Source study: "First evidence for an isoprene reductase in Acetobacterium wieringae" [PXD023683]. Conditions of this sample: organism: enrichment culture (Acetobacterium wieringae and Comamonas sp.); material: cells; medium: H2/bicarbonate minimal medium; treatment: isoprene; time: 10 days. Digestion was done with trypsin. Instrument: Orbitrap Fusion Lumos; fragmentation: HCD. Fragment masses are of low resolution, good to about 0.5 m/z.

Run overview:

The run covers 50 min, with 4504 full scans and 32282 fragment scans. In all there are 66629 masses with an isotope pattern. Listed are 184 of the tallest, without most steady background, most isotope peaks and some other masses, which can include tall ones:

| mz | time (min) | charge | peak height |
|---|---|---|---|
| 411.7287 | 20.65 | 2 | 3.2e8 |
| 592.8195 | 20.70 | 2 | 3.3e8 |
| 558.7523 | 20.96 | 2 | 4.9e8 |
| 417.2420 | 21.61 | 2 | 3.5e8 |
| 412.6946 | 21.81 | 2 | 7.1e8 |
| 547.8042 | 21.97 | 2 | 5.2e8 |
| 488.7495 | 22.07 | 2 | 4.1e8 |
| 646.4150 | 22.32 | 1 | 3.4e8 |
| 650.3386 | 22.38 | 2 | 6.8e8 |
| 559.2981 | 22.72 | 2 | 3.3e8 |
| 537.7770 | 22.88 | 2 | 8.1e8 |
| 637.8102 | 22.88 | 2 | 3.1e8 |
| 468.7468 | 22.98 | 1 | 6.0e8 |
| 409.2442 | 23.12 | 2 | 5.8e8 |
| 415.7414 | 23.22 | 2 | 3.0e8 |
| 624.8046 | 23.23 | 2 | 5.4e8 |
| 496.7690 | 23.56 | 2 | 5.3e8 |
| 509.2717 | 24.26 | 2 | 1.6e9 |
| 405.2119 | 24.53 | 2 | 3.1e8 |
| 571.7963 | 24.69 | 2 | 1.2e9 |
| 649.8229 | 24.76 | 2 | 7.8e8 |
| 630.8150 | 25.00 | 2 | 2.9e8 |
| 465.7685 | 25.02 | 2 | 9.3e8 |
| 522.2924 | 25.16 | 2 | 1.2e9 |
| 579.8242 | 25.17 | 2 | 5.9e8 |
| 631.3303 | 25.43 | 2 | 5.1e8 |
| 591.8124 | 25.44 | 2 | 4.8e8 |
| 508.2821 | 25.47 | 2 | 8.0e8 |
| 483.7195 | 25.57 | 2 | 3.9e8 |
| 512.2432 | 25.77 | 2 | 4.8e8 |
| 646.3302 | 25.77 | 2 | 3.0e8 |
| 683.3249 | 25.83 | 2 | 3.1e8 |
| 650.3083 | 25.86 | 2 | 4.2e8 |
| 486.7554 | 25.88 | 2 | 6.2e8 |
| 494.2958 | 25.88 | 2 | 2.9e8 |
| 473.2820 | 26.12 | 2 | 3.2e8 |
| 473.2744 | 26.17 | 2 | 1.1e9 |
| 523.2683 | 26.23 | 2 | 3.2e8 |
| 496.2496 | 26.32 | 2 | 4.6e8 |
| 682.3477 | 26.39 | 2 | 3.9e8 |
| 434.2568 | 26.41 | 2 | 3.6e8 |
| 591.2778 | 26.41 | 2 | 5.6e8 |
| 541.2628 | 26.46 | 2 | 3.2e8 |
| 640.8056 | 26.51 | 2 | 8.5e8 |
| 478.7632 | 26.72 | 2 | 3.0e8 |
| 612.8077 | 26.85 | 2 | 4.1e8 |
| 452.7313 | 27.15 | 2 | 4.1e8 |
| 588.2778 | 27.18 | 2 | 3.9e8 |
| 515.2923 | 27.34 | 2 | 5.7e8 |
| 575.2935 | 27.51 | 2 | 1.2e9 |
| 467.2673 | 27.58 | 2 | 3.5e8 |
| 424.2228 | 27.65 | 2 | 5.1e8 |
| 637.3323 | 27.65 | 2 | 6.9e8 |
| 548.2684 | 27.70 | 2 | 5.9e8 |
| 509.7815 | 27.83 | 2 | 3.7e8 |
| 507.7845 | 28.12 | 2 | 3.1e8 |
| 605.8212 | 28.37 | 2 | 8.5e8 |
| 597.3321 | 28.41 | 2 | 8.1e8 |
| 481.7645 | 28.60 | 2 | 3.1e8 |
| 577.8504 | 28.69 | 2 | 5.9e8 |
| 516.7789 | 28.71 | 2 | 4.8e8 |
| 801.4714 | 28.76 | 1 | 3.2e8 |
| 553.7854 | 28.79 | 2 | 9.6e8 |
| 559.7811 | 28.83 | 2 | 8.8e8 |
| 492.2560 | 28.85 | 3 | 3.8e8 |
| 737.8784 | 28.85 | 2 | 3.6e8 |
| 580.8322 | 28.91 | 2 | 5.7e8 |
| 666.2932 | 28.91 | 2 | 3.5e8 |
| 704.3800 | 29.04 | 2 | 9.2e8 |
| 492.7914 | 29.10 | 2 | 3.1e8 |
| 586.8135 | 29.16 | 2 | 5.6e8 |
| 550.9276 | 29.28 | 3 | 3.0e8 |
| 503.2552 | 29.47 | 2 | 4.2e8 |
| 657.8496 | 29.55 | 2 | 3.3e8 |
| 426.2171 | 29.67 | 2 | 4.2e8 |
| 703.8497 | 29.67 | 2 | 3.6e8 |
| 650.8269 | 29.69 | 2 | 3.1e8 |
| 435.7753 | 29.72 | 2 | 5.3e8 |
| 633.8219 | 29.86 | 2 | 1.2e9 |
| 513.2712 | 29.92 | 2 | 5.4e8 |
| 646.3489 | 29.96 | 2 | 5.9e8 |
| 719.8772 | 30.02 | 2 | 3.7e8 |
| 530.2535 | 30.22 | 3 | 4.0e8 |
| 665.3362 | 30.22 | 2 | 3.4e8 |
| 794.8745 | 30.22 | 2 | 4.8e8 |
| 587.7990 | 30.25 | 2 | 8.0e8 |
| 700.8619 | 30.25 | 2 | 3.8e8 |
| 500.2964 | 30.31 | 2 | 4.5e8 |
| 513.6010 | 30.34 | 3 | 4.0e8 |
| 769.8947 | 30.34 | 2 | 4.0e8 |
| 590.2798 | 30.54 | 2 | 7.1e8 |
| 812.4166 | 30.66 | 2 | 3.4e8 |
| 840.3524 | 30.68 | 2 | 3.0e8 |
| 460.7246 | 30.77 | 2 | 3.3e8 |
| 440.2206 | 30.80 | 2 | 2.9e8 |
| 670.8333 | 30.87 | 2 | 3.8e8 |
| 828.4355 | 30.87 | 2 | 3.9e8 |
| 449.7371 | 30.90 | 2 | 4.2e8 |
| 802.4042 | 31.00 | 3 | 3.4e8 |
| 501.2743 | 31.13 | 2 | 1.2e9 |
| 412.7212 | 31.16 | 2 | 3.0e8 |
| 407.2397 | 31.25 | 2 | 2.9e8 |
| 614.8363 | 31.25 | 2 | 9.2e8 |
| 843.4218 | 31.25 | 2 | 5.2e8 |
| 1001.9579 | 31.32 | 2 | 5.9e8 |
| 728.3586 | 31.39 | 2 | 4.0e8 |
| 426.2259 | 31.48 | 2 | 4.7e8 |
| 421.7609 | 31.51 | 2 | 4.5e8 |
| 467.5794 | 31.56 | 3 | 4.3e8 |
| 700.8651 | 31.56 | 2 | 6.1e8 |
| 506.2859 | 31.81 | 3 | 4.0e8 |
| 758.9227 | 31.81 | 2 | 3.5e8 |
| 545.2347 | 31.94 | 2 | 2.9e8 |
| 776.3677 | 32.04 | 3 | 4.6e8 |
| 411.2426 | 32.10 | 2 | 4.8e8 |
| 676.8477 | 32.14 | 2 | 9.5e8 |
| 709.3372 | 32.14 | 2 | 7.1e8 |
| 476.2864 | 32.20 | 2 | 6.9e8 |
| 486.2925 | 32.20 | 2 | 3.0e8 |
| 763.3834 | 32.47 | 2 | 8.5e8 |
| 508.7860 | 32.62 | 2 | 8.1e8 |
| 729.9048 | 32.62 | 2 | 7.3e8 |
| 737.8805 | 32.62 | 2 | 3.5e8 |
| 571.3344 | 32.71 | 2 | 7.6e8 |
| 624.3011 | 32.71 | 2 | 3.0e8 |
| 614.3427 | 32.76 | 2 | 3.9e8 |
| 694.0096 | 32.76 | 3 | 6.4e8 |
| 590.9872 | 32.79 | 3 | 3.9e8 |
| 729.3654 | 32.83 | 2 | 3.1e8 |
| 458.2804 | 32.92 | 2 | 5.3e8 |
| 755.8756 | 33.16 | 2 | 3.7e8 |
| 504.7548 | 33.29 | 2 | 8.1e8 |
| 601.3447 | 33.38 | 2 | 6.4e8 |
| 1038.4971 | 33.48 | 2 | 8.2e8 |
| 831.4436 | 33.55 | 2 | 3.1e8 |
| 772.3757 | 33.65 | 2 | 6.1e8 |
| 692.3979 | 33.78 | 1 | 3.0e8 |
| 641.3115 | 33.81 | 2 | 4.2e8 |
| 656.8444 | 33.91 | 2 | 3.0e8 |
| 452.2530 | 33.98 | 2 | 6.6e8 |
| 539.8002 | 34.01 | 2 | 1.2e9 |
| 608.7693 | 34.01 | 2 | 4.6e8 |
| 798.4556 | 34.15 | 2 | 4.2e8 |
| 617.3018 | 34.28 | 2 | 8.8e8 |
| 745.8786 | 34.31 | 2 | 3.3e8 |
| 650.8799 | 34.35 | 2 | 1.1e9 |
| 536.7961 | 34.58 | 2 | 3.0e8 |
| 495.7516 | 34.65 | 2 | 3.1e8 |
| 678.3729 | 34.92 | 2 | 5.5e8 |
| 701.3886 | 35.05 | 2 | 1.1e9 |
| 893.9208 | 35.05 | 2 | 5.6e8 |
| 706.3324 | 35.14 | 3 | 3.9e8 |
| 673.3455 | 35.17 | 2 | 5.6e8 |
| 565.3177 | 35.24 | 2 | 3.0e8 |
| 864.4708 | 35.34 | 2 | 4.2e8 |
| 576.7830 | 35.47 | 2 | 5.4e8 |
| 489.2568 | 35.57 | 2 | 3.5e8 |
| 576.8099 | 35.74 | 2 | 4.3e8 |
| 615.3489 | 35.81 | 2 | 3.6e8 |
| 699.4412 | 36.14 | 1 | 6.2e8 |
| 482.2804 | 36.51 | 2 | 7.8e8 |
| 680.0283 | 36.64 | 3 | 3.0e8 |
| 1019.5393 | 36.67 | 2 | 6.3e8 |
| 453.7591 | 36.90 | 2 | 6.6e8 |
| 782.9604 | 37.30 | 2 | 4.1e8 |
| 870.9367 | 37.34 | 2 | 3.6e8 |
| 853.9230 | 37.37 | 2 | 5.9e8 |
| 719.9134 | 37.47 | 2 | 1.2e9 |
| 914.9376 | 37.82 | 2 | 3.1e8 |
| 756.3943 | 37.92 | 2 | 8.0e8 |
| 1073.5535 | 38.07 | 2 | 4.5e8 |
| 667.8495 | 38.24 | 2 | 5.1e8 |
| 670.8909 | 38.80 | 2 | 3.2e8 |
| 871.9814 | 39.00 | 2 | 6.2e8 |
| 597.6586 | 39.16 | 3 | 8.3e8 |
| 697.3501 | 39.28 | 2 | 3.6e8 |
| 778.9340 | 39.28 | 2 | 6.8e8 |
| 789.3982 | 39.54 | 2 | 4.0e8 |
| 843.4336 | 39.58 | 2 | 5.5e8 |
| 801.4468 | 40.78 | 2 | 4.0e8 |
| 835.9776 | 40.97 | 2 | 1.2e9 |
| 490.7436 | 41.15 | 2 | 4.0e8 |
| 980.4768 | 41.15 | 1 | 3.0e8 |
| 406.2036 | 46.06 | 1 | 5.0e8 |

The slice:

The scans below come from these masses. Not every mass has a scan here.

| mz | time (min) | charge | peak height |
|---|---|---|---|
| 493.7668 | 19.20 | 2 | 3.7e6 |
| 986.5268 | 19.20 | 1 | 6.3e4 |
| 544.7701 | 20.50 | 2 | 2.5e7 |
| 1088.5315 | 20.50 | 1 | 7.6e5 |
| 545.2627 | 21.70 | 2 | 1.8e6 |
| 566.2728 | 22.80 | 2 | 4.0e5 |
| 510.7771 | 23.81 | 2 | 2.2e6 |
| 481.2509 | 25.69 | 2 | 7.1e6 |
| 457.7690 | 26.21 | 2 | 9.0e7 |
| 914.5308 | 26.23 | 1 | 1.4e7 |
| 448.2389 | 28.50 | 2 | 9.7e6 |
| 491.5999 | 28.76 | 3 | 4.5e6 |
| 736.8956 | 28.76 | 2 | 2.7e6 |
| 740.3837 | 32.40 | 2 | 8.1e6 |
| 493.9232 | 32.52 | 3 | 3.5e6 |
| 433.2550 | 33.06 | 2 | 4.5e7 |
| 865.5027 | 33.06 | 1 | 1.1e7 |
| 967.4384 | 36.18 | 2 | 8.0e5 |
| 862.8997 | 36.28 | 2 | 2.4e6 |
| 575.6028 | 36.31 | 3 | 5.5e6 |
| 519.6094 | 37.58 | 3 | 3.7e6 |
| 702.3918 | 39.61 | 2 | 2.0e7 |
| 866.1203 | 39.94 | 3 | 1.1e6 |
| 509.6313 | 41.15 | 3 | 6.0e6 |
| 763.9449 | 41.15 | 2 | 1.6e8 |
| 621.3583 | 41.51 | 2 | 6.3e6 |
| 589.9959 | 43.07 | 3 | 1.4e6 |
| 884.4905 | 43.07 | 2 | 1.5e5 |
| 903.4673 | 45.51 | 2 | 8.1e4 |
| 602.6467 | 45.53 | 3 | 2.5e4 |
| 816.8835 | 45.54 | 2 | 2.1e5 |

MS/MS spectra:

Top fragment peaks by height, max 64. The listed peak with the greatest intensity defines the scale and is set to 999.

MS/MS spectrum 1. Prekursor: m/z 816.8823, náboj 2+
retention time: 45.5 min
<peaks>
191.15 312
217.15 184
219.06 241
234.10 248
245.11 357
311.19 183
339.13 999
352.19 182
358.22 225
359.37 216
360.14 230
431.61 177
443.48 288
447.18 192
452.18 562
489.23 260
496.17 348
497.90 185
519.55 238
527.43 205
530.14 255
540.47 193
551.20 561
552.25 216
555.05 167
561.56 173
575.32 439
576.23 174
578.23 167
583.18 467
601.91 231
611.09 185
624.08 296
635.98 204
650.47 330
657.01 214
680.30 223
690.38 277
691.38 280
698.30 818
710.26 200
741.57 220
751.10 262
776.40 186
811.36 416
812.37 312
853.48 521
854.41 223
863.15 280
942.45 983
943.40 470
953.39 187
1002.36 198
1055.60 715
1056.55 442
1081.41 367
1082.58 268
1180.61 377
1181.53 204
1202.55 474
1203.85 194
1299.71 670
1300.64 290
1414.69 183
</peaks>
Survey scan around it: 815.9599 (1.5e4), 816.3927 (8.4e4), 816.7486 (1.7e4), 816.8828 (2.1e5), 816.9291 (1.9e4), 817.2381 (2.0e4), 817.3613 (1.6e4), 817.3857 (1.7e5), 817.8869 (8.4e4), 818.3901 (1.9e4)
Proposed peptide: AFDPFLMLDSFDSK
Chance of being right: 0.99
Labelled peaks:
  234.10 y2
  496.17 y4
  583.18 y5
  698.30 y6
  811.36 y7
  942.45 y8
  1055.60 y9
  1202.55 y10
  601.91 y10++
  1299.71 y11
  650.47 y11++
  1414.69 y12
  219.06 b2
  578.23 b5
  691.38 b6
  217.15 y2-NH3
  680.30 y6-H2O
  191.15 a2
  943.40 y8 isotope
  1056.55 y9 isotope
  1300.64 y11 isotope

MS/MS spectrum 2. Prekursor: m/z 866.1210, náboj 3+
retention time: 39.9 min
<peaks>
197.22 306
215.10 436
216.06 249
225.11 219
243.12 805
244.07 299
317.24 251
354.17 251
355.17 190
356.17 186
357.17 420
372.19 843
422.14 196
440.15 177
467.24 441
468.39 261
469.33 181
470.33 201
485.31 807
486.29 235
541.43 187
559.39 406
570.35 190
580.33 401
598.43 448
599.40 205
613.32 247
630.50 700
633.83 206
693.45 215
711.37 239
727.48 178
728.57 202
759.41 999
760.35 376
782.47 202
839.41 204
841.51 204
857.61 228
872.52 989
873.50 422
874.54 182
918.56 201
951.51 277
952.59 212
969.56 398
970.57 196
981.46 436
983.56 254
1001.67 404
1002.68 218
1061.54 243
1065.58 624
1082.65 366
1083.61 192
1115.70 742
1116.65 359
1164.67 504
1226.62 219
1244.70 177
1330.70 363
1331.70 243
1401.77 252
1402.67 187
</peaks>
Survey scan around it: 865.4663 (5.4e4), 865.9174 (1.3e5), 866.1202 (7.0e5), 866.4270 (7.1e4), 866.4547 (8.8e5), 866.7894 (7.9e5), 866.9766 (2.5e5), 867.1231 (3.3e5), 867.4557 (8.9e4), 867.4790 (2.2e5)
Proposed peptide: ELEILQNELLASQNELEANQAVK
Chance of being right: 0.99
Labelled peaks:
  317.24 y3
  559.39 y5
  630.50 y6
  759.41 y7
  872.52 y8
  1001.67 y9
  1115.70 y10
  1330.70 y12
  1401.77 y13
  243.12 b2
  372.19 b3
  485.31 b4
  598.43 b5
  969.56 b8
  1082.65 b9
  633.83 b11++
  541.43 y5-H2O
  983.56 y9-H2O
  225.11 b2-H2O
  354.17 b3-H2O
  951.51 b8-H2O
  1065.58 b9-NH3
  215.10 a2
  613.32 y6-NH3 or y11-H2O++
  486.29 b4 isotope
  599.40 b5 isotope
  760.35 y7 isotope
  873.50 y8 isotope
  952.59 b8-H2O isotope
  970.57 b8 isotope
  1002.68 y9 isotope
  1083.61 b9 isotope
  1116.65 y10 isotope
  1331.70 y12 isotope
  1402.67 y13 isotope

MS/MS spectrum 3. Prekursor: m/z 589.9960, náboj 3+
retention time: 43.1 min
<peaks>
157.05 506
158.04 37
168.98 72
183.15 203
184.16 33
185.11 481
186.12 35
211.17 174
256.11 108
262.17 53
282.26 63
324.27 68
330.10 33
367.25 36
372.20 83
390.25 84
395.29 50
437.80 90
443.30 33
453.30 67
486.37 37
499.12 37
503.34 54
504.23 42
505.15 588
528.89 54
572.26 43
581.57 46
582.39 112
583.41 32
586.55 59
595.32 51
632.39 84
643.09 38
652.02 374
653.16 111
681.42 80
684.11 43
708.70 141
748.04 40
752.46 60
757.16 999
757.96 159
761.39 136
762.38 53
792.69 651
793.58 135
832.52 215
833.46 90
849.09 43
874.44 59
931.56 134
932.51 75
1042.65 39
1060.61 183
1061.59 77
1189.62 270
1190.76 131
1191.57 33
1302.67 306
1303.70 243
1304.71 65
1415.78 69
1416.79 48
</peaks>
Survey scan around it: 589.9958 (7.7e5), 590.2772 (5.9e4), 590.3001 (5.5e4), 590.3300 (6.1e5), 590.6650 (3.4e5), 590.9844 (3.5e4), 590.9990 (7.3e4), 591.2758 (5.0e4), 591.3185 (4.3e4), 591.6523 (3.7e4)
Proposed peptide: ALAPILEEVAEELKDK
Chance of being right: 0.99
Labelled peaks:
  262.17 y2
  390.25 y3
  503.34 y4
  632.39 y5
  761.39 y6
  832.52 y7
  931.56 y8
  1060.61 y9
  1189.62 y10
  595.32 y10++
  1302.67 y11
  652.02 y11++
  1415.78 y12
  708.70 y12++
  757.16 y13++
  505.15 y13+++
  792.69 y14++
  849.09 y15++
  185.11 b2
  256.11 b3
  372.20 y3-H2O
  486.37 y4-NH3
  1042.65 y9-H2O
  748.04 y13-H2O++
  157.05 a2
  762.38 y6 isotope
  833.46 y7 isotope
  932.51 y8 isotope
  1061.59 y9 isotope
  1190.76 y10 isotope
  1303.70 y11 isotope
  1416.79 y12 isotope

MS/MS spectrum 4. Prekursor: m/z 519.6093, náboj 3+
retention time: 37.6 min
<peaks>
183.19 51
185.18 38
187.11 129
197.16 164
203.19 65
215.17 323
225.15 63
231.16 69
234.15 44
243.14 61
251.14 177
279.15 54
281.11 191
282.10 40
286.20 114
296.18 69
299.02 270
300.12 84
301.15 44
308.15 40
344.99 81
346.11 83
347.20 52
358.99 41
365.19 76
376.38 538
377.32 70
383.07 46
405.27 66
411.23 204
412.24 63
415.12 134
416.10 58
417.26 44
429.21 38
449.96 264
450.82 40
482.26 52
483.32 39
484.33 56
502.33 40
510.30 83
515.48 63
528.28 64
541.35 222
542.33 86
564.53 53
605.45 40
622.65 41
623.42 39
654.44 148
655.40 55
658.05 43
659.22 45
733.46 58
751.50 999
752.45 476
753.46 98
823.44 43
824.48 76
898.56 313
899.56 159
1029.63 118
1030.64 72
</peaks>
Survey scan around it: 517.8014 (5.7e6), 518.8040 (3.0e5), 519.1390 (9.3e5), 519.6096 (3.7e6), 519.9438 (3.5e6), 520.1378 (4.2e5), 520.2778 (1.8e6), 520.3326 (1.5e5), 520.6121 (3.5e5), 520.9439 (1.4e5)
Proposed peptide: ELADVMFPIGHLSK
Chance of being right: 0.99
Labelled peaks:
  234.15 y2
  484.33 y4
  541.35 y5
  654.44 y6
  751.50 y7
  376.38 y7++
  898.56 y8
  449.96 y8++
  1029.63 y9
  515.48 y9++
  658.05 y12++
  243.14 b2
  429.21 b4
  528.28 b5
  733.46 y7-H2O
  225.15 b2-H2O
  296.18 b3-H2O
  411.23 b4-H2O
  510.30 b5-H2O
  215.17 a2
  286.20 a3
  412.24 b4-H2O isotope
  542.33 y5 isotope
  655.40 y6 isotope
  752.45 y7 isotope
  899.56 y8 isotope
  1030.64 y9 isotope

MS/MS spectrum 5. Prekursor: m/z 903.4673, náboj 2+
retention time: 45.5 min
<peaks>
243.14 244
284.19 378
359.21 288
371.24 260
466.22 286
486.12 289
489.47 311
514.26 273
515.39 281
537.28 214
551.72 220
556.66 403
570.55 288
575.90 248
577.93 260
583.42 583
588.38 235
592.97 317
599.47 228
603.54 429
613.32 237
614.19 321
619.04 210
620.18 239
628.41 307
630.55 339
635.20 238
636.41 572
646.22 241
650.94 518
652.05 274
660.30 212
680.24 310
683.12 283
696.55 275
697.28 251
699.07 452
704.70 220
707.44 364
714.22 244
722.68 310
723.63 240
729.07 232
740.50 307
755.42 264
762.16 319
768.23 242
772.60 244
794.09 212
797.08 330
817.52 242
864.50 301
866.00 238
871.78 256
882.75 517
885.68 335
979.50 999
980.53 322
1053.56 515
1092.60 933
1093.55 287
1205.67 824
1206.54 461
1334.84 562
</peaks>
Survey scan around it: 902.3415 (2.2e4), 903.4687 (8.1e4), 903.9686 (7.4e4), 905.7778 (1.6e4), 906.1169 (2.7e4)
Proposed peptide: ELTQELIDDIVAAYGR
Chance of being right: 0.99
Labelled peaks:
  466.22 y4
  537.28 y5
  636.41 y6
  864.50 y8
  979.50 y9
  1092.60 y10
  1205.67 y11
  603.54 y11++
  1334.84 y12
  243.14 b2
  697.28 b6-NH3
  980.53 y9 isotope
  1093.55 y10 isotope
  1206.54 y11 isotope

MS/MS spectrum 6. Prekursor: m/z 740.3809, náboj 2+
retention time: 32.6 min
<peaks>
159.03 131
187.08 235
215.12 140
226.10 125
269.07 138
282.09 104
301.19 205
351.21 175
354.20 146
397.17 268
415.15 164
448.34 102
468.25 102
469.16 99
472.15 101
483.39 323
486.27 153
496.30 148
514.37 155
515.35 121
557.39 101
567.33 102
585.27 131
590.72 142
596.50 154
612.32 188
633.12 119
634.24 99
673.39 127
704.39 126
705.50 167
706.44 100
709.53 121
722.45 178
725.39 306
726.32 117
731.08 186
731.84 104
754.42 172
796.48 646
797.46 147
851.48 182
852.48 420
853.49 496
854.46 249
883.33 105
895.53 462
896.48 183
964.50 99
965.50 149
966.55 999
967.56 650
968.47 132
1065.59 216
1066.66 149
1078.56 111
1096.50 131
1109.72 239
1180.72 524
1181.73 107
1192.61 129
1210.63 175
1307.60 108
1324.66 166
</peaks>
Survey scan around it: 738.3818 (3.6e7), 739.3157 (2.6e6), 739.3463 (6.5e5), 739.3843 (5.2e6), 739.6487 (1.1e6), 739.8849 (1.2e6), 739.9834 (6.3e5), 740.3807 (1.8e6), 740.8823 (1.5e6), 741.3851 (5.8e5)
Proposed peptide: EGIDVAVALEHGNR
Chance of being right: 0.99
Labelled peaks:
  483.39 y4
  612.32 y5
  725.39 y6
  796.48 y7
  895.53 y8
  448.34 y8++
  966.55 y9
  1065.59 y10
  1180.72 y11
  187.08 b2
  415.15 b4
  514.37 b5
  585.27 b6
  596.50 b12++
  282.09 b3-H2O
  397.17 b4-H2O
  496.30 b5-H2O
  567.33 b6-H2O
  159.03 a2
  486.27 a5
  557.39 a6
  726.32 y6 isotope
  797.46 y7 isotope
  896.48 y8 isotope
  967.56 y9 isotope
  1066.66 y10 isotope
  1181.73 y11 isotope

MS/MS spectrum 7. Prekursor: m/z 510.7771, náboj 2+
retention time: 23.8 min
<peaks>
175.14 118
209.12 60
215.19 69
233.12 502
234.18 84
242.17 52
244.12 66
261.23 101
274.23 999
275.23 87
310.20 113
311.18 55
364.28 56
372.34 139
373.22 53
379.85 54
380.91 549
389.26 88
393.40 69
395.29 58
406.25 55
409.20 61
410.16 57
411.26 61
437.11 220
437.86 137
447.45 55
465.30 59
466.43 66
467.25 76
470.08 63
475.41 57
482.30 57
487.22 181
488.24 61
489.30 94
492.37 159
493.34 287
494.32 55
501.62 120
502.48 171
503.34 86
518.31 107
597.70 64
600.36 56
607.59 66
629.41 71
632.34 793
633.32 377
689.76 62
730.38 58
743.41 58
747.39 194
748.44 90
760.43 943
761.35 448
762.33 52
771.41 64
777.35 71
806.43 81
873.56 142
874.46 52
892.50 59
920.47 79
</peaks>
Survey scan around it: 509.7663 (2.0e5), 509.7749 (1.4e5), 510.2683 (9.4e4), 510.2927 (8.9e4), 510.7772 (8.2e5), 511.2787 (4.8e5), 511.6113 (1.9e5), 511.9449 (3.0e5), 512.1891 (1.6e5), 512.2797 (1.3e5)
Proposed peptide: FLKNEDVR
Chance of being right: 0.99
Labelled peaks:
  175.14 y1
  274.23 y2
  518.31 y4
  632.34 y5
  760.43 y6
  380.91 y6++
  873.56 y7
  261.23 b2
  747.39 b6
  743.41 y6-NH3
  372.34 b3-NH3
  730.38 b6-NH3
  233.12 a2
  389.26 y3 or b3
  501.62 p-H2O++
  633.32 y5 isotope
  748.44 b6 isotope
  761.35 y6 isotope
  874.46 y7 isotope

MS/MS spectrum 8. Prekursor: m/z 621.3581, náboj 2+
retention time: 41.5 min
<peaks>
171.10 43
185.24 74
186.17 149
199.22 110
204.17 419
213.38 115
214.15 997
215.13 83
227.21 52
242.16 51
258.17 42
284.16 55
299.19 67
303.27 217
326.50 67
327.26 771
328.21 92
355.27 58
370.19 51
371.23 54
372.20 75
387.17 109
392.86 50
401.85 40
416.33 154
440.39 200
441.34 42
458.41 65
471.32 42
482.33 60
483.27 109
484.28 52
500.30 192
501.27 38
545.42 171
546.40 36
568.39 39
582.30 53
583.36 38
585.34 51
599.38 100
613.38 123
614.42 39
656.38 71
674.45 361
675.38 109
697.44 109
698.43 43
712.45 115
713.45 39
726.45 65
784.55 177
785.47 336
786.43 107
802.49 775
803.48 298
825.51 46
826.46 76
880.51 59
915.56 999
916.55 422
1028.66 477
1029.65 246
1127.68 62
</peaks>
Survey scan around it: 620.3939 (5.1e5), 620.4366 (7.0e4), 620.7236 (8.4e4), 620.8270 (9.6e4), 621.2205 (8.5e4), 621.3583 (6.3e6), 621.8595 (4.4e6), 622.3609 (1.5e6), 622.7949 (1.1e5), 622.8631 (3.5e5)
Proposed peptide: (+43.01)-AVLLQEELVGK
Chance of being right: 0.85
Competing matches: other, 0.15
Labelled peaks:
  204.17 y2
  303.27 y3
  416.33 y4
  545.42 y5
  674.45 y6
  802.49 y7
  401.85 y7++
  915.56 y8
  458.41 y8++
  1028.66 y9
  1127.68 y10
  214.15 b2
  327.26 b3
  440.39 b4
  568.39 b5
  697.44 b6
  826.46 b7
  656.38 y6-H2O
  784.55 y7-H2O
  785.47 y7-NH3
  299.19 a3
  186.17 a2 or y2-H2O
  441.34 b4 isotope
  546.40 y5 isotope
  675.38 y6 isotope
  698.43 b6 isotope
  786.43 y7-NH3 isotope
  803.48 y7 isotope
  916.55 y8 isotope
  1029.65 y9 isotope

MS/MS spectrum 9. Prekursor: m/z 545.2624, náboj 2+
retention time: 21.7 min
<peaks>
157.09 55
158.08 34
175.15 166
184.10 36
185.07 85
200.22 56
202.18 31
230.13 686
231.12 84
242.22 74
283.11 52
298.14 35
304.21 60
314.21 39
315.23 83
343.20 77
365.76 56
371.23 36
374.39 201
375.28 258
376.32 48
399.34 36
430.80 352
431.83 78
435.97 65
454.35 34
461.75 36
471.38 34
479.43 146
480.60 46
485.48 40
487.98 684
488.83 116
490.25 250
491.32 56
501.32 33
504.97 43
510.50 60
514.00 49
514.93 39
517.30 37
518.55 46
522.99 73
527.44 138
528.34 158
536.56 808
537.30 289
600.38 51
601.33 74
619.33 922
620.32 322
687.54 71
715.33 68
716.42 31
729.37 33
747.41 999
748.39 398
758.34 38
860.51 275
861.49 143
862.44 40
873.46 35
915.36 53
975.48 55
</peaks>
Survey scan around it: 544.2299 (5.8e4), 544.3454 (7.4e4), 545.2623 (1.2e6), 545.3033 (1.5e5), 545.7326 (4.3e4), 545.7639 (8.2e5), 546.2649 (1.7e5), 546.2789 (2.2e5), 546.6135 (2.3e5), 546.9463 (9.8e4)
Proposed peptide: NN(+0.98)LKEDAER
Chance of being right: 0.70
Competing matches: N(+0.98)NLKEDAER, 0.30
Localization is not certain.
Labelled peaks under the best match:
  175.15 y1
  304.21 y2
  375.28 y3
  490.25 y4
  619.33 y5
  747.41 y6
  374.39 y6++
  860.51 y7
  430.80 y7++
  975.48 y8
  230.13 b2
  343.20 b3
  471.38 b4
  600.38 b5
  715.33 b6
  915.36 b8
  157.09 y1-H2O
  601.33 y5-H2O
  729.37 y6-H2O
  479.43 y8-H2O++
  454.35 b4-NH3
  202.18 a2
  315.23 a3
  536.56 p-H2O++
  376.32 y3 isotope
  491.32 y4 isotope
  620.32 y5 isotope
  716.42 b6 isotope
  748.39 y6 isotope
  861.49 y7 isotope

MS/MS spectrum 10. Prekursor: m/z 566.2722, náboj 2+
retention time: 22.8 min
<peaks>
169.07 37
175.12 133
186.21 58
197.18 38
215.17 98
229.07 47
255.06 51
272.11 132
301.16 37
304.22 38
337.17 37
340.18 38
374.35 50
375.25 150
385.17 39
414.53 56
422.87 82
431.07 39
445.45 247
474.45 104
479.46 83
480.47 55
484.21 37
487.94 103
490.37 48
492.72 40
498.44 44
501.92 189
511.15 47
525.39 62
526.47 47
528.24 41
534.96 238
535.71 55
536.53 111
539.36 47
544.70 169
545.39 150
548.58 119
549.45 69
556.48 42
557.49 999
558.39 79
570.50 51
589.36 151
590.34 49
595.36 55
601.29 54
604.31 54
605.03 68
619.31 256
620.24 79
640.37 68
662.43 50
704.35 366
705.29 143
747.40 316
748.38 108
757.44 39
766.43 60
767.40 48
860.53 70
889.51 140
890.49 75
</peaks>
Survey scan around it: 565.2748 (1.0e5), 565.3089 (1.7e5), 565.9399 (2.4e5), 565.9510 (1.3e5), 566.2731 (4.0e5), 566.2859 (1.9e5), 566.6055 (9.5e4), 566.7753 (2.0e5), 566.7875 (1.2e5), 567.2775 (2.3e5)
Proposed peptide: (+43.01)-NNLKEDAER
Chance of being right: 0.85
Competing matches: other, 0.15
Labelled peaks:
  175.12 y1
  304.22 y2
  375.25 y3
  619.31 y5
  747.40 y6
  860.53 y7
  487.94 y8++
  272.11 b2
  385.17 b3
  757.44 b6
  601.29 y5-H2O
  255.06 b2-NH3
  557.49 p-H2O++
  620.24 y5 isotope
  748.38 y6 isotope

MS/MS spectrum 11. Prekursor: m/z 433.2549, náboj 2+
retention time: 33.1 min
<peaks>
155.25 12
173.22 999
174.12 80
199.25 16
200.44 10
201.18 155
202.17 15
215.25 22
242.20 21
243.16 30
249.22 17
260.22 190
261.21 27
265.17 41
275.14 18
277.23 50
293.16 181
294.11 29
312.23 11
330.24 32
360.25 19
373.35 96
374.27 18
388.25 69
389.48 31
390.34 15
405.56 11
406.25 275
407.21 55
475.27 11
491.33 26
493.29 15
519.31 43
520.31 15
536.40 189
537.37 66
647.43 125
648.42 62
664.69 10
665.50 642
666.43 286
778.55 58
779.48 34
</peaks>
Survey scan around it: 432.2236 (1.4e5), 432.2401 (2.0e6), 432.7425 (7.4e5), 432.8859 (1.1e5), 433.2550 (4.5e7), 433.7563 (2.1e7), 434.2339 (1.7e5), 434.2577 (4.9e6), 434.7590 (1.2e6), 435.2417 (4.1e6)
Proposed peptide: SLEYLIK
Chance of being right: 0.99
Labelled peaks:
  260.22 y2
  373.35 y3
  536.40 y4
  665.50 y5
  778.55 y6
  201.18 b2
  330.24 b3
  493.29 b4
  242.20 y2-H2O
  243.16 y2-NH3
  519.31 y4-NH3
  647.43 y5-H2O
  173.22 a2
  374.27 y3 isotope
  520.31 y4-NH3 isotope
  537.37 y4 isotope
  666.43 y5 isotope
  779.48 y6 isotope

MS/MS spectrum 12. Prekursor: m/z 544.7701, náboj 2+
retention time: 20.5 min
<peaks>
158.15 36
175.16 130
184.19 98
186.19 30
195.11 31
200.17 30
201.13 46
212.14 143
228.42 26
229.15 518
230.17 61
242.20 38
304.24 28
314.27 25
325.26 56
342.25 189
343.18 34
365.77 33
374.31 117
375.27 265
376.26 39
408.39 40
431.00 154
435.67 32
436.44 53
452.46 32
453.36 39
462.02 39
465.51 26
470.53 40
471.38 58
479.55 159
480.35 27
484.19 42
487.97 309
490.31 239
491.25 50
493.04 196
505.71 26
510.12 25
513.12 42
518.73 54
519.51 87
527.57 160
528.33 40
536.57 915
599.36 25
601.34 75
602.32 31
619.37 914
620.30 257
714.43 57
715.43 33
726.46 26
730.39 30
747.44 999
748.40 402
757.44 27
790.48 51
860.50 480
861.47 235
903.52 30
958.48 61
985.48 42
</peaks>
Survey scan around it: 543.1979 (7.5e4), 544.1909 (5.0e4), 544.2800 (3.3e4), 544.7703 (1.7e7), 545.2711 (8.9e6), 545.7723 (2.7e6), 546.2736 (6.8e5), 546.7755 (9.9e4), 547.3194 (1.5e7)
Compared with scan 10, this peptide measures about 43.00 Da lighter. The peaks in common include that scan's y1, y2, y3, y5, y6, y7 and y8++. Moved by the same mass: that scan's b2 to 229.15, b3 to 342.25, b6 to 714.43.
Proposed peptide: NNLKEDAER
Chance of being right: 0.99
Labelled peaks:
  175.16 y1
  304.24 y2
  375.27 y3
  490.31 y4
  619.37 y5
  747.44 y6
  374.31 y6++
  860.50 y7
  431.00 y7++
  487.97 y8++
  229.15 b2
  342.25 b3
  599.36 b5
  714.43 b6
  158.15 y1-NH3
  601.34 y5-H2O
  730.39 y6-NH3
  212.14 b2-NH3
  325.26 b3-NH3
  453.36 b4-NH3
  201.13 a2
  314.27 a3
  757.44 a7
  376.26 y3 isotope
  491.25 y4 isotope
  620.30 y5 isotope
  715.43 b6 isotope
  748.40 y6 isotope
  861.47 y7 isotope

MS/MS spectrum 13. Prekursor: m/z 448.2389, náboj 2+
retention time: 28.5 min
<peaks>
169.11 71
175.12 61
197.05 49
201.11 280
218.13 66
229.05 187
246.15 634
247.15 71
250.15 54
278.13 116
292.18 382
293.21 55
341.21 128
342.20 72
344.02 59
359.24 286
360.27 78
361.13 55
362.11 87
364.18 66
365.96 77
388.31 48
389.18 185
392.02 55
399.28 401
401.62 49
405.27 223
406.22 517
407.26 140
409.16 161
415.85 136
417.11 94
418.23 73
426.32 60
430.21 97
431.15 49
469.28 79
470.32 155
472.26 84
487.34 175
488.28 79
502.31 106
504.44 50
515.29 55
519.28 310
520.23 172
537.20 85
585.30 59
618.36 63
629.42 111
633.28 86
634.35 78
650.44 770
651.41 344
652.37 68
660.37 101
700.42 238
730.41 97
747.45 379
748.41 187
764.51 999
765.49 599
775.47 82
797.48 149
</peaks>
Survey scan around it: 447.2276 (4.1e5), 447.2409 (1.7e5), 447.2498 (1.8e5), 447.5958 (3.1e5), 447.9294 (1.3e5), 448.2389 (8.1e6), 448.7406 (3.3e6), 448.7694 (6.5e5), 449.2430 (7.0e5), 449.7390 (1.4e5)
Proposed peptide: MNYQIVK
Chance of being right: 0.98
Labelled peaks:
  359.24 y3
  487.34 y4
  650.44 y5
  764.51 y6
  409.16 b3
  537.20 b4
  341.21 y3-H2O
  470.32 y4-NH3
  747.45 y6-NH3
  229.05 b2-NH3
  519.28 b4-H2O
  633.28 b5-NH3
  218.13 a2
  246.15 b2 or y2
  360.27 y3 isotope
  651.41 y5 isotope
  748.41 y6-NH3 isotope
  765.49 y6 isotope

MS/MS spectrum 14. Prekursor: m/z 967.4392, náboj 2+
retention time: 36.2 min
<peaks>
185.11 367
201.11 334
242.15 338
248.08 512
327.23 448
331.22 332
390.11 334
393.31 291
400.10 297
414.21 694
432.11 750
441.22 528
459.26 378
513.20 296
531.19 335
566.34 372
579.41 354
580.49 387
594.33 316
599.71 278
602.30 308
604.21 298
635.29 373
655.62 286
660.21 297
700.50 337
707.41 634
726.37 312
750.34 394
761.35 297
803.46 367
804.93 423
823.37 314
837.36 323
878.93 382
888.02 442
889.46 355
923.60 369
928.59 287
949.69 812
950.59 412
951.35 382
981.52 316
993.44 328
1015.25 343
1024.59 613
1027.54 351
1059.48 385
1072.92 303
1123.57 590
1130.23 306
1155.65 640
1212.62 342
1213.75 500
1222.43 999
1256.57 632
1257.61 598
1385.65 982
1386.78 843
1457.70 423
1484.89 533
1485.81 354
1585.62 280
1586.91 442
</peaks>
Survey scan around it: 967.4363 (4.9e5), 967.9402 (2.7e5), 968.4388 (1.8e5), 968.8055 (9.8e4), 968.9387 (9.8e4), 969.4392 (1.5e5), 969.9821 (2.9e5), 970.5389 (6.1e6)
Proposed peptide: C(+57.02)STTVETMTSEQWFVK
Chance of being right: 0.99
Labelled peaks:
  393.31 y3
  579.41 y4
  707.41 y5
  923.60 y7
  1024.59 y8
  513.20 y8++
  1155.65 y9
  1256.57 y10
  1385.65 y11
  1484.89 y12
  1585.62 y13
  248.08 b2
  660.21 b6-H2O
  761.35 b7-H2O
  993.44 b9-H2O
  1257.61 y10 isotope
  1386.78 y11 isotope
  1485.81 y12 isotope

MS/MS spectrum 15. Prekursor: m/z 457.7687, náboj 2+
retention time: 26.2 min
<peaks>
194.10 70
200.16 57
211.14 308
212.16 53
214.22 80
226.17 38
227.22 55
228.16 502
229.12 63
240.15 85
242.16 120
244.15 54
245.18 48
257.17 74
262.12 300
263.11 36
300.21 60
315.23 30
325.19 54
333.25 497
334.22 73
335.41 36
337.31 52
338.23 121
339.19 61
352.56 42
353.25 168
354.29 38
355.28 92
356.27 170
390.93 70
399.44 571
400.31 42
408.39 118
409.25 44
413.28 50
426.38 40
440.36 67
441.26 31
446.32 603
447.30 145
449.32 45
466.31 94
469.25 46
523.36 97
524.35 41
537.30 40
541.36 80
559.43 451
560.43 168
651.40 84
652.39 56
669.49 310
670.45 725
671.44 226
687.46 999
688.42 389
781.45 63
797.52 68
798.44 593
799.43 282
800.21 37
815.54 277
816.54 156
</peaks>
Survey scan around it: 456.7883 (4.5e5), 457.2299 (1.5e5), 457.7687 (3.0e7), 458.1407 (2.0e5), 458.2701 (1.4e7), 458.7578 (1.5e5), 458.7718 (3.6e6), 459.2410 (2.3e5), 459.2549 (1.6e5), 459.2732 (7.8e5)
Proposed peptide: VQQILADK
Chance of being right: 0.99
Labelled peaks:
  262.12 y2
  333.25 y3
  446.32 y4
  559.43 y5
  687.46 y6
  815.54 y7
  408.39 y7++
  228.16 b2
  356.27 b3
  469.25 b4
  244.15 y2-H2O
  315.23 y3-H2O
  541.36 y5-H2O
  670.45 y6-NH3
  797.52 y7-H2O
  211.14 b2-NH3
  338.23 b3-H2O
  200.16 a2
  447.30 y4 isotope
  560.43 y5 isotope
  671.44 y6-NH3 isotope
  688.42 y6 isotope
  816.54 y7 isotope

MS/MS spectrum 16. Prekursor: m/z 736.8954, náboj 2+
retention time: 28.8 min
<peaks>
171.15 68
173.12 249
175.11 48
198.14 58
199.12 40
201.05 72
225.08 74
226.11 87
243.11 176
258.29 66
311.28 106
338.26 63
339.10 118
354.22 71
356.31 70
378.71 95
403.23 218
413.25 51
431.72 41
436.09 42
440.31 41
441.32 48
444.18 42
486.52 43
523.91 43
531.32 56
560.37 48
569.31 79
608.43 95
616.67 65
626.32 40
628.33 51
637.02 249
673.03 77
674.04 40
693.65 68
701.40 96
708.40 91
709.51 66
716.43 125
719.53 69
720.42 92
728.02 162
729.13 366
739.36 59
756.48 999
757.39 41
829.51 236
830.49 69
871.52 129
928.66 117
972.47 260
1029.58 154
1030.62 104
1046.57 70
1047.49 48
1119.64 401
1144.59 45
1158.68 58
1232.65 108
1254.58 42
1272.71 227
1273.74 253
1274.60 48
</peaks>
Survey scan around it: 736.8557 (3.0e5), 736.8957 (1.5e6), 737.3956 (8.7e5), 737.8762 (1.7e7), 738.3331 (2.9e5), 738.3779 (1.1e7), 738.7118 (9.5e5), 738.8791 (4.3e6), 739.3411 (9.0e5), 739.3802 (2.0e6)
Proposed peptide: SLGGETVLFRHEK
Chance of being right: 0.99
Labelled peaks:
  413.25 y3
  569.31 y4
  716.43 y5
  829.51 y6
  928.66 y7
  1029.58 y8
  1158.68 y9
  608.43 y10++
  1272.71 y11
  637.02 y11++
  693.65 y12++
  201.05 b2
  444.18 b5
  626.32 b7-H2O
  739.36 b8-H2O
  173.12 a2
  728.02 p-H2O++
  830.49 y6 isotope
  1030.62 y8 isotope

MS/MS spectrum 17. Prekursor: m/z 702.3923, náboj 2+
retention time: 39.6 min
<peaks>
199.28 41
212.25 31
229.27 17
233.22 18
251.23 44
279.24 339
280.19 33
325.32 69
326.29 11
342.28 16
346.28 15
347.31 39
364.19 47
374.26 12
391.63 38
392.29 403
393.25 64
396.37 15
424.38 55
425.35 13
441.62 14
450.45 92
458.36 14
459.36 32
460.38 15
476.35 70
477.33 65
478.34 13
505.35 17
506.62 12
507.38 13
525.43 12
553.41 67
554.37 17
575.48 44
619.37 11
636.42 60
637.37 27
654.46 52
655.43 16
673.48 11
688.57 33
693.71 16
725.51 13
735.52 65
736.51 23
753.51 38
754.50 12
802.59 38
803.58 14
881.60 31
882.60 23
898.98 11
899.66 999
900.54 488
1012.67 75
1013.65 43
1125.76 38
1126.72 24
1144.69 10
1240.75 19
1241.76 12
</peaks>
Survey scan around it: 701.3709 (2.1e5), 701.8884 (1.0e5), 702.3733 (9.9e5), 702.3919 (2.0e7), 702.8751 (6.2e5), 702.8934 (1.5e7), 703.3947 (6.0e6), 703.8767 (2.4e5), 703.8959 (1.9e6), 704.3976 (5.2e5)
Proposed peptide: YDLIPNLVETVK
Chance of being right: 0.99
Labelled peaks:
  347.31 y3
  476.35 y4
  575.48 y5
  688.57 y6
  802.59 y7
  899.66 y8
  450.45 y8++
  1012.67 y9
  1125.76 y10
  279.24 b2
  392.29 b3
  459.36 y4-NH3
  881.60 y8-H2O
  251.23 a2
  364.19 a3
  393.25 b3 isotope
  803.58 y7 isotope
  900.54 y8 isotope
  1013.65 y9 isotope
  1126.72 y10 isotope

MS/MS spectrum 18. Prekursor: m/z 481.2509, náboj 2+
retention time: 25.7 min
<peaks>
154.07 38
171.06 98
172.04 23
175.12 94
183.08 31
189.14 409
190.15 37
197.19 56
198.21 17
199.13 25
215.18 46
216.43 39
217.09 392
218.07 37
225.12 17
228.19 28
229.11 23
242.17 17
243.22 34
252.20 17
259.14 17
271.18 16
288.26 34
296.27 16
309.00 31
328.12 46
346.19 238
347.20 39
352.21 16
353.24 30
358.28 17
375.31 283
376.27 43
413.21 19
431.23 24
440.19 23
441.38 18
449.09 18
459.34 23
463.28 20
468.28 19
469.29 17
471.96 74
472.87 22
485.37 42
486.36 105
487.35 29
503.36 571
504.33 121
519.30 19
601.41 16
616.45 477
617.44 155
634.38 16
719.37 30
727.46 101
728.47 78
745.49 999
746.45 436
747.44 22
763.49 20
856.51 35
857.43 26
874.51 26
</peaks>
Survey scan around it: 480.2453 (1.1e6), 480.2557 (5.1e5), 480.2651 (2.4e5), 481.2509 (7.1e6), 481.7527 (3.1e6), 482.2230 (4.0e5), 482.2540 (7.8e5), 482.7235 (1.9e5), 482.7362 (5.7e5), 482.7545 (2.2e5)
Proposed peptide: SEEIQSIR
Chance of being right: 0.99
Labelled peaks:
  175.12 y1
  288.26 y2
  375.31 y3
  503.36 y4
  616.45 y5
  745.49 y6
  874.51 y7
  217.09 b2
  346.19 b3
  459.34 b4
  485.37 y4-H2O
  486.36 y4-NH3
  727.46 y6-H2O
  856.51 y7-H2O
  199.13 b2-H2O
  328.12 b3-H2O
  189.14 a2
  431.23 a4
  376.27 y3 isotope
  487.35 y4-NH3 isotope
  504.33 y4 isotope
  617.44 y5 isotope
  746.45 y6 isotope

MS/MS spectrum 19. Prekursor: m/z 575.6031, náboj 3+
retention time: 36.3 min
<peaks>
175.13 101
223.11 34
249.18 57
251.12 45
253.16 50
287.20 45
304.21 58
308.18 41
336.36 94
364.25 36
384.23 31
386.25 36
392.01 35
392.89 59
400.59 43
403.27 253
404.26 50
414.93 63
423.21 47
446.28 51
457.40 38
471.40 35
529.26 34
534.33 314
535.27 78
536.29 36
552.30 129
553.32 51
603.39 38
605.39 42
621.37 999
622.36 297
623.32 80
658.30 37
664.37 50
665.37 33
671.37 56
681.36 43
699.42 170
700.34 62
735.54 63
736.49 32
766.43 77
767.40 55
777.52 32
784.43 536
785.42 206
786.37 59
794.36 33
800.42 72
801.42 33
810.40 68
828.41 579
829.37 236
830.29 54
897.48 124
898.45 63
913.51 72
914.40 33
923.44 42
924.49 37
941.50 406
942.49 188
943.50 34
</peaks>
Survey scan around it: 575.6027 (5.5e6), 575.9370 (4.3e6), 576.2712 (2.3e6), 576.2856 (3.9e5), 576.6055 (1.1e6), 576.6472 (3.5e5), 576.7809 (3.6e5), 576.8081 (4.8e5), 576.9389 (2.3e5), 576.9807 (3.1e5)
Proposed peptide: GLHDEFELYSMVER
Chance of being right: 0.99
Labelled peaks:
  175.13 y1
  304.21 y2
  403.27 y3
  534.33 y4
  621.37 y5
  784.43 y6
  897.48 y7
  308.18 b3
  423.21 b4
  552.30 b5
  699.42 b6
  828.41 b7
  941.50 b8
  471.40 b8++
  287.20 y2-NH3
  386.25 y3-NH3
  603.39 y5-H2O
  766.43 y6-H2O
  681.36 b6-H2O
  810.40 b7-H2O
  923.44 b8-H2O
  404.26 y3 isotope
  535.27 y4 isotope
  553.32 b5 isotope
  622.36 y5 isotope
  785.42 y6 isotope
  829.37 b7 isotope
  898.45 y7 isotope
  942.49 b8 isotope

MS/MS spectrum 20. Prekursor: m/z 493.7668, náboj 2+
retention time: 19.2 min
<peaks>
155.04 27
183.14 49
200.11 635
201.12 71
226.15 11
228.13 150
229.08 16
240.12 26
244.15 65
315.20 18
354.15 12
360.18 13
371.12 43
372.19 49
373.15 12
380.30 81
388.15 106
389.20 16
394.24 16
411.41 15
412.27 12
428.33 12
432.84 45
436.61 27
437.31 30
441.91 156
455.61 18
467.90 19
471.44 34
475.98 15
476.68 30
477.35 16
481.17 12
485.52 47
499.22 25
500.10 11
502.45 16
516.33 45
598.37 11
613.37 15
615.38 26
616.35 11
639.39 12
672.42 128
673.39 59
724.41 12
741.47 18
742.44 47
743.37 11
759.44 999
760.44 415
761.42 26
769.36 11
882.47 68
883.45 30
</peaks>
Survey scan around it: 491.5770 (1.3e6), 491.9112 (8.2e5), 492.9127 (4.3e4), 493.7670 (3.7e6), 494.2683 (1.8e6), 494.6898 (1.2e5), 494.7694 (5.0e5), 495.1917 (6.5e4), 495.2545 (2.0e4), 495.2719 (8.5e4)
Proposed peptide: NISGNEKPK
Chance of being right: 0.99
Labelled peaks:
  244.15 y2
  672.42 y6
  759.44 y7
  380.30 y7++
  228.13 b2
  742.44 y7-NH3
  200.11 a2
  673.39 y6 isotope
  760.44 y7 isotope

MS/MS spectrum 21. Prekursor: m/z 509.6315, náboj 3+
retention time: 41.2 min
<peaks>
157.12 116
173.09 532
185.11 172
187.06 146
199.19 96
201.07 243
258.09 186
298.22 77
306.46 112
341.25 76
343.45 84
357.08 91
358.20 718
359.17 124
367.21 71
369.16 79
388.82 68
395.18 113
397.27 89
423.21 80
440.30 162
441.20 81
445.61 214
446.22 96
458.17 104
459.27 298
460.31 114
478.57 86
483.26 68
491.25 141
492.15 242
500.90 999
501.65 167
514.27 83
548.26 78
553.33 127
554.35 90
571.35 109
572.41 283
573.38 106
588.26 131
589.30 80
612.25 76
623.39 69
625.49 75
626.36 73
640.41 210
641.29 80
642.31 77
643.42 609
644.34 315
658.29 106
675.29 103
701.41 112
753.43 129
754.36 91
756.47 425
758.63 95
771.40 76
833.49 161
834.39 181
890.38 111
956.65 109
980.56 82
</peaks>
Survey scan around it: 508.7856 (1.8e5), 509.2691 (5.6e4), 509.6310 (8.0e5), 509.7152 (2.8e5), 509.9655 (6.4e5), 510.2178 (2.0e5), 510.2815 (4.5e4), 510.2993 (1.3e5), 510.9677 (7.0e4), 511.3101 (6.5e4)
Proposed peptide: SIGEALSILALTPNK
Chance of being right: 0.99
Labelled peaks:
  358.20 y3
  459.27 y4
  572.41 y5
  643.42 y6
  756.47 y7
  956.65 y9
  201.07 b2
  258.09 b3
  458.17 b5
  571.35 b6
  658.29 b7
  771.40 b8
  341.25 y3-NH3
  369.16 b4-H2O
  553.33 b6-H2O
  753.43 b8-H2O
  173.09 a2
  478.57 b10++ or y9++
  359.17 y3 isotope
  460.31 y4 isotope
  573.38 y5 isotope
  644.34 y6 isotope

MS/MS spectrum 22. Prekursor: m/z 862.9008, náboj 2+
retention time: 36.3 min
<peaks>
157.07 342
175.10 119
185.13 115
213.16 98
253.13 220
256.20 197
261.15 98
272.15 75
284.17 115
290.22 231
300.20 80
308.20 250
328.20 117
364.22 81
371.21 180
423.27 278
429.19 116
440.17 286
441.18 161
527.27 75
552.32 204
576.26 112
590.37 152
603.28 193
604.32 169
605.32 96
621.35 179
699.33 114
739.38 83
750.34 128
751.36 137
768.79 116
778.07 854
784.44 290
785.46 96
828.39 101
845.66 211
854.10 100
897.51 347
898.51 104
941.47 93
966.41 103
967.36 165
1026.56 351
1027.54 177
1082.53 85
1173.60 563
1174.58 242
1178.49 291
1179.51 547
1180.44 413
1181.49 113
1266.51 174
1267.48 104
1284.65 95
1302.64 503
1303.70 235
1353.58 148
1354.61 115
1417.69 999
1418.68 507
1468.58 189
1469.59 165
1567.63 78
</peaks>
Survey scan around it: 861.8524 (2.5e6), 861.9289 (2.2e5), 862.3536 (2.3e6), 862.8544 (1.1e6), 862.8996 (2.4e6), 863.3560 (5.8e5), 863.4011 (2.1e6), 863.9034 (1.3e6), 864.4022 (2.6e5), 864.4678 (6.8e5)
The same neutral mass as scan 19, in a different charge state and at about the same time. The peaks in common include that scan's b5, b6, b7, b8, y1, y5, y6 and y7.
Proposed peptide: GLHDEFELYSMVER
Chance of being right: 0.99
Labelled peaks:
  175.10 y1
  621.35 y5
  784.44 y6
  897.51 y7
  1026.56 y8
  1173.60 y9
  1302.64 y10
  1417.69 y11
  778.07 y12++
  308.20 b3
  423.27 b4
  552.32 b5
  699.33 b6
  828.39 b7
  941.47 b8
  157.07 y1-H2O
  603.28 y5-H2O
  1284.65 y10-H2O
  290.22 b3-H2O
  854.10 p-H2O++
  785.46 y6 isotope
  898.51 y7 isotope
  1027.54 y8 isotope
  1174.58 y9 isotope
  1303.70 y10 isotope
  1418.68 y11 isotope

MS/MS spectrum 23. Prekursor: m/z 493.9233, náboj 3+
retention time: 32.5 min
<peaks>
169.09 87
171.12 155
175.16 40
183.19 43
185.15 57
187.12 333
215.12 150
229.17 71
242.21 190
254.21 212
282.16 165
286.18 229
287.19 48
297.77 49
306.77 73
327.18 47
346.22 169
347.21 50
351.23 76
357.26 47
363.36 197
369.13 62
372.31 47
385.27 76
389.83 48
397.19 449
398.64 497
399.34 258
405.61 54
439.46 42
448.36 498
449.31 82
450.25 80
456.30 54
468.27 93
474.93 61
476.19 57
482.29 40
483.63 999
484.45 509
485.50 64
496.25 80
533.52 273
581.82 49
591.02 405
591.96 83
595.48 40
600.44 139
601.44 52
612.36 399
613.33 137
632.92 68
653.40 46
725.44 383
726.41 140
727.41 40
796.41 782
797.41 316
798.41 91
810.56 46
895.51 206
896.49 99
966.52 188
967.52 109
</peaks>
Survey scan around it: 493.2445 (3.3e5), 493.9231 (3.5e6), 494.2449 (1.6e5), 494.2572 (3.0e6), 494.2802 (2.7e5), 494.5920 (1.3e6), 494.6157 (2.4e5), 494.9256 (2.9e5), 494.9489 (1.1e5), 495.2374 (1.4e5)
The same neutral mass as scan 6, at another charge and at about the same time. Recurring here: that scan's b2, y5, y6, y7, y8, y8++ and y9.
Proposed peptide: EGIDVAVALEHGNR
Chance of being right: 0.99
Labelled peaks:
  175.16 y1
  346.22 y3
  242.21 y4++
  612.36 y5
  306.77 y5++
  725.44 y6
  363.36 y6++
  796.41 y7
  398.64 y7++
  895.51 y8
  448.36 y8++
  966.52 y9
  483.63 y9++
  533.52 y10++
  591.02 y11++
  187.12 b2
  653.40 b13++
  169.09 b2-H2O
  282.16 b3-H2O
  397.19 b4-H2O
  496.25 b5-H2O
  613.33 y5 isotope
  726.41 y6 isotope
  797.41 y7 isotope
  896.49 y8 isotope
  967.52 y9 isotope

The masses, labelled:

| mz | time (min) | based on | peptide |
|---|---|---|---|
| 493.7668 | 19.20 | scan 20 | NISGNEKPK |
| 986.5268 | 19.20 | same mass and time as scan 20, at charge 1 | NISGNEKPK |
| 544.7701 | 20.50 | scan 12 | NNLKEDAER |
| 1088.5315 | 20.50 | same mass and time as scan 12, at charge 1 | NNLKEDAER |
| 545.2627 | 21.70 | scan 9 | NN(+0.98)LKEDAER (site uncertain) |
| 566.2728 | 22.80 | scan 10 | (+43.01)-NNLKEDAER |
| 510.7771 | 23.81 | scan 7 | FLKNEDVR |
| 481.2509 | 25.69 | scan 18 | SEEIQSIR |
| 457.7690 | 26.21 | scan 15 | VQQILADK |
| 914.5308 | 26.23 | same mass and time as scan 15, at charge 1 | VQQILADK |
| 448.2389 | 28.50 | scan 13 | MNYQIVK |
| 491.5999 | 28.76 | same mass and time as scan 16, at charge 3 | SLGGETVLFRHEK |
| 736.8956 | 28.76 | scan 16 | SLGGETVLFRHEK |
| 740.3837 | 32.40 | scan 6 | EGIDVAVALEHGNR |
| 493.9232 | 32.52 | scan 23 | EGIDVAVALEHGNR |
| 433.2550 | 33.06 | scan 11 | SLEYLIK |
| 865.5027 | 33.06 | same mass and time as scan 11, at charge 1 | SLEYLIK |
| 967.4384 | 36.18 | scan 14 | C(+57.02)STTVETMTSEQWFVK |
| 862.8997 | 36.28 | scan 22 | GLHDEFELYSMVER |
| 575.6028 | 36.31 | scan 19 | GLHDEFELYSMVER |
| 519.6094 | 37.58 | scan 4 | ELADVMFPIGHLSK |
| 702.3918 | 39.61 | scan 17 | YDLIPNLVETVK |
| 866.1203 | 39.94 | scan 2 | ELEILQNELLASQNELEANQAVK |
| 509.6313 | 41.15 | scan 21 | SIGEALSILALTPNK |
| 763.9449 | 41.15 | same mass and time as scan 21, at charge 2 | SIGEALSILALTPNK |
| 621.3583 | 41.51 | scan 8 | (+43.01)-AVLLQEELVGK |
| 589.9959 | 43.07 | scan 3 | ALAPILEEVAEELKDK |
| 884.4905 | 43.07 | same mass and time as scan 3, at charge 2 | ALAPILEEVAEELKDK |
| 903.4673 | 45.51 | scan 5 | ELTQELIDDIVAAYGR |
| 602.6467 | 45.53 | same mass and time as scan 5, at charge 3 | ELTQELIDDIVAAYGR |
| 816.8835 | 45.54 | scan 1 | AFDPFLMLDSFDSK |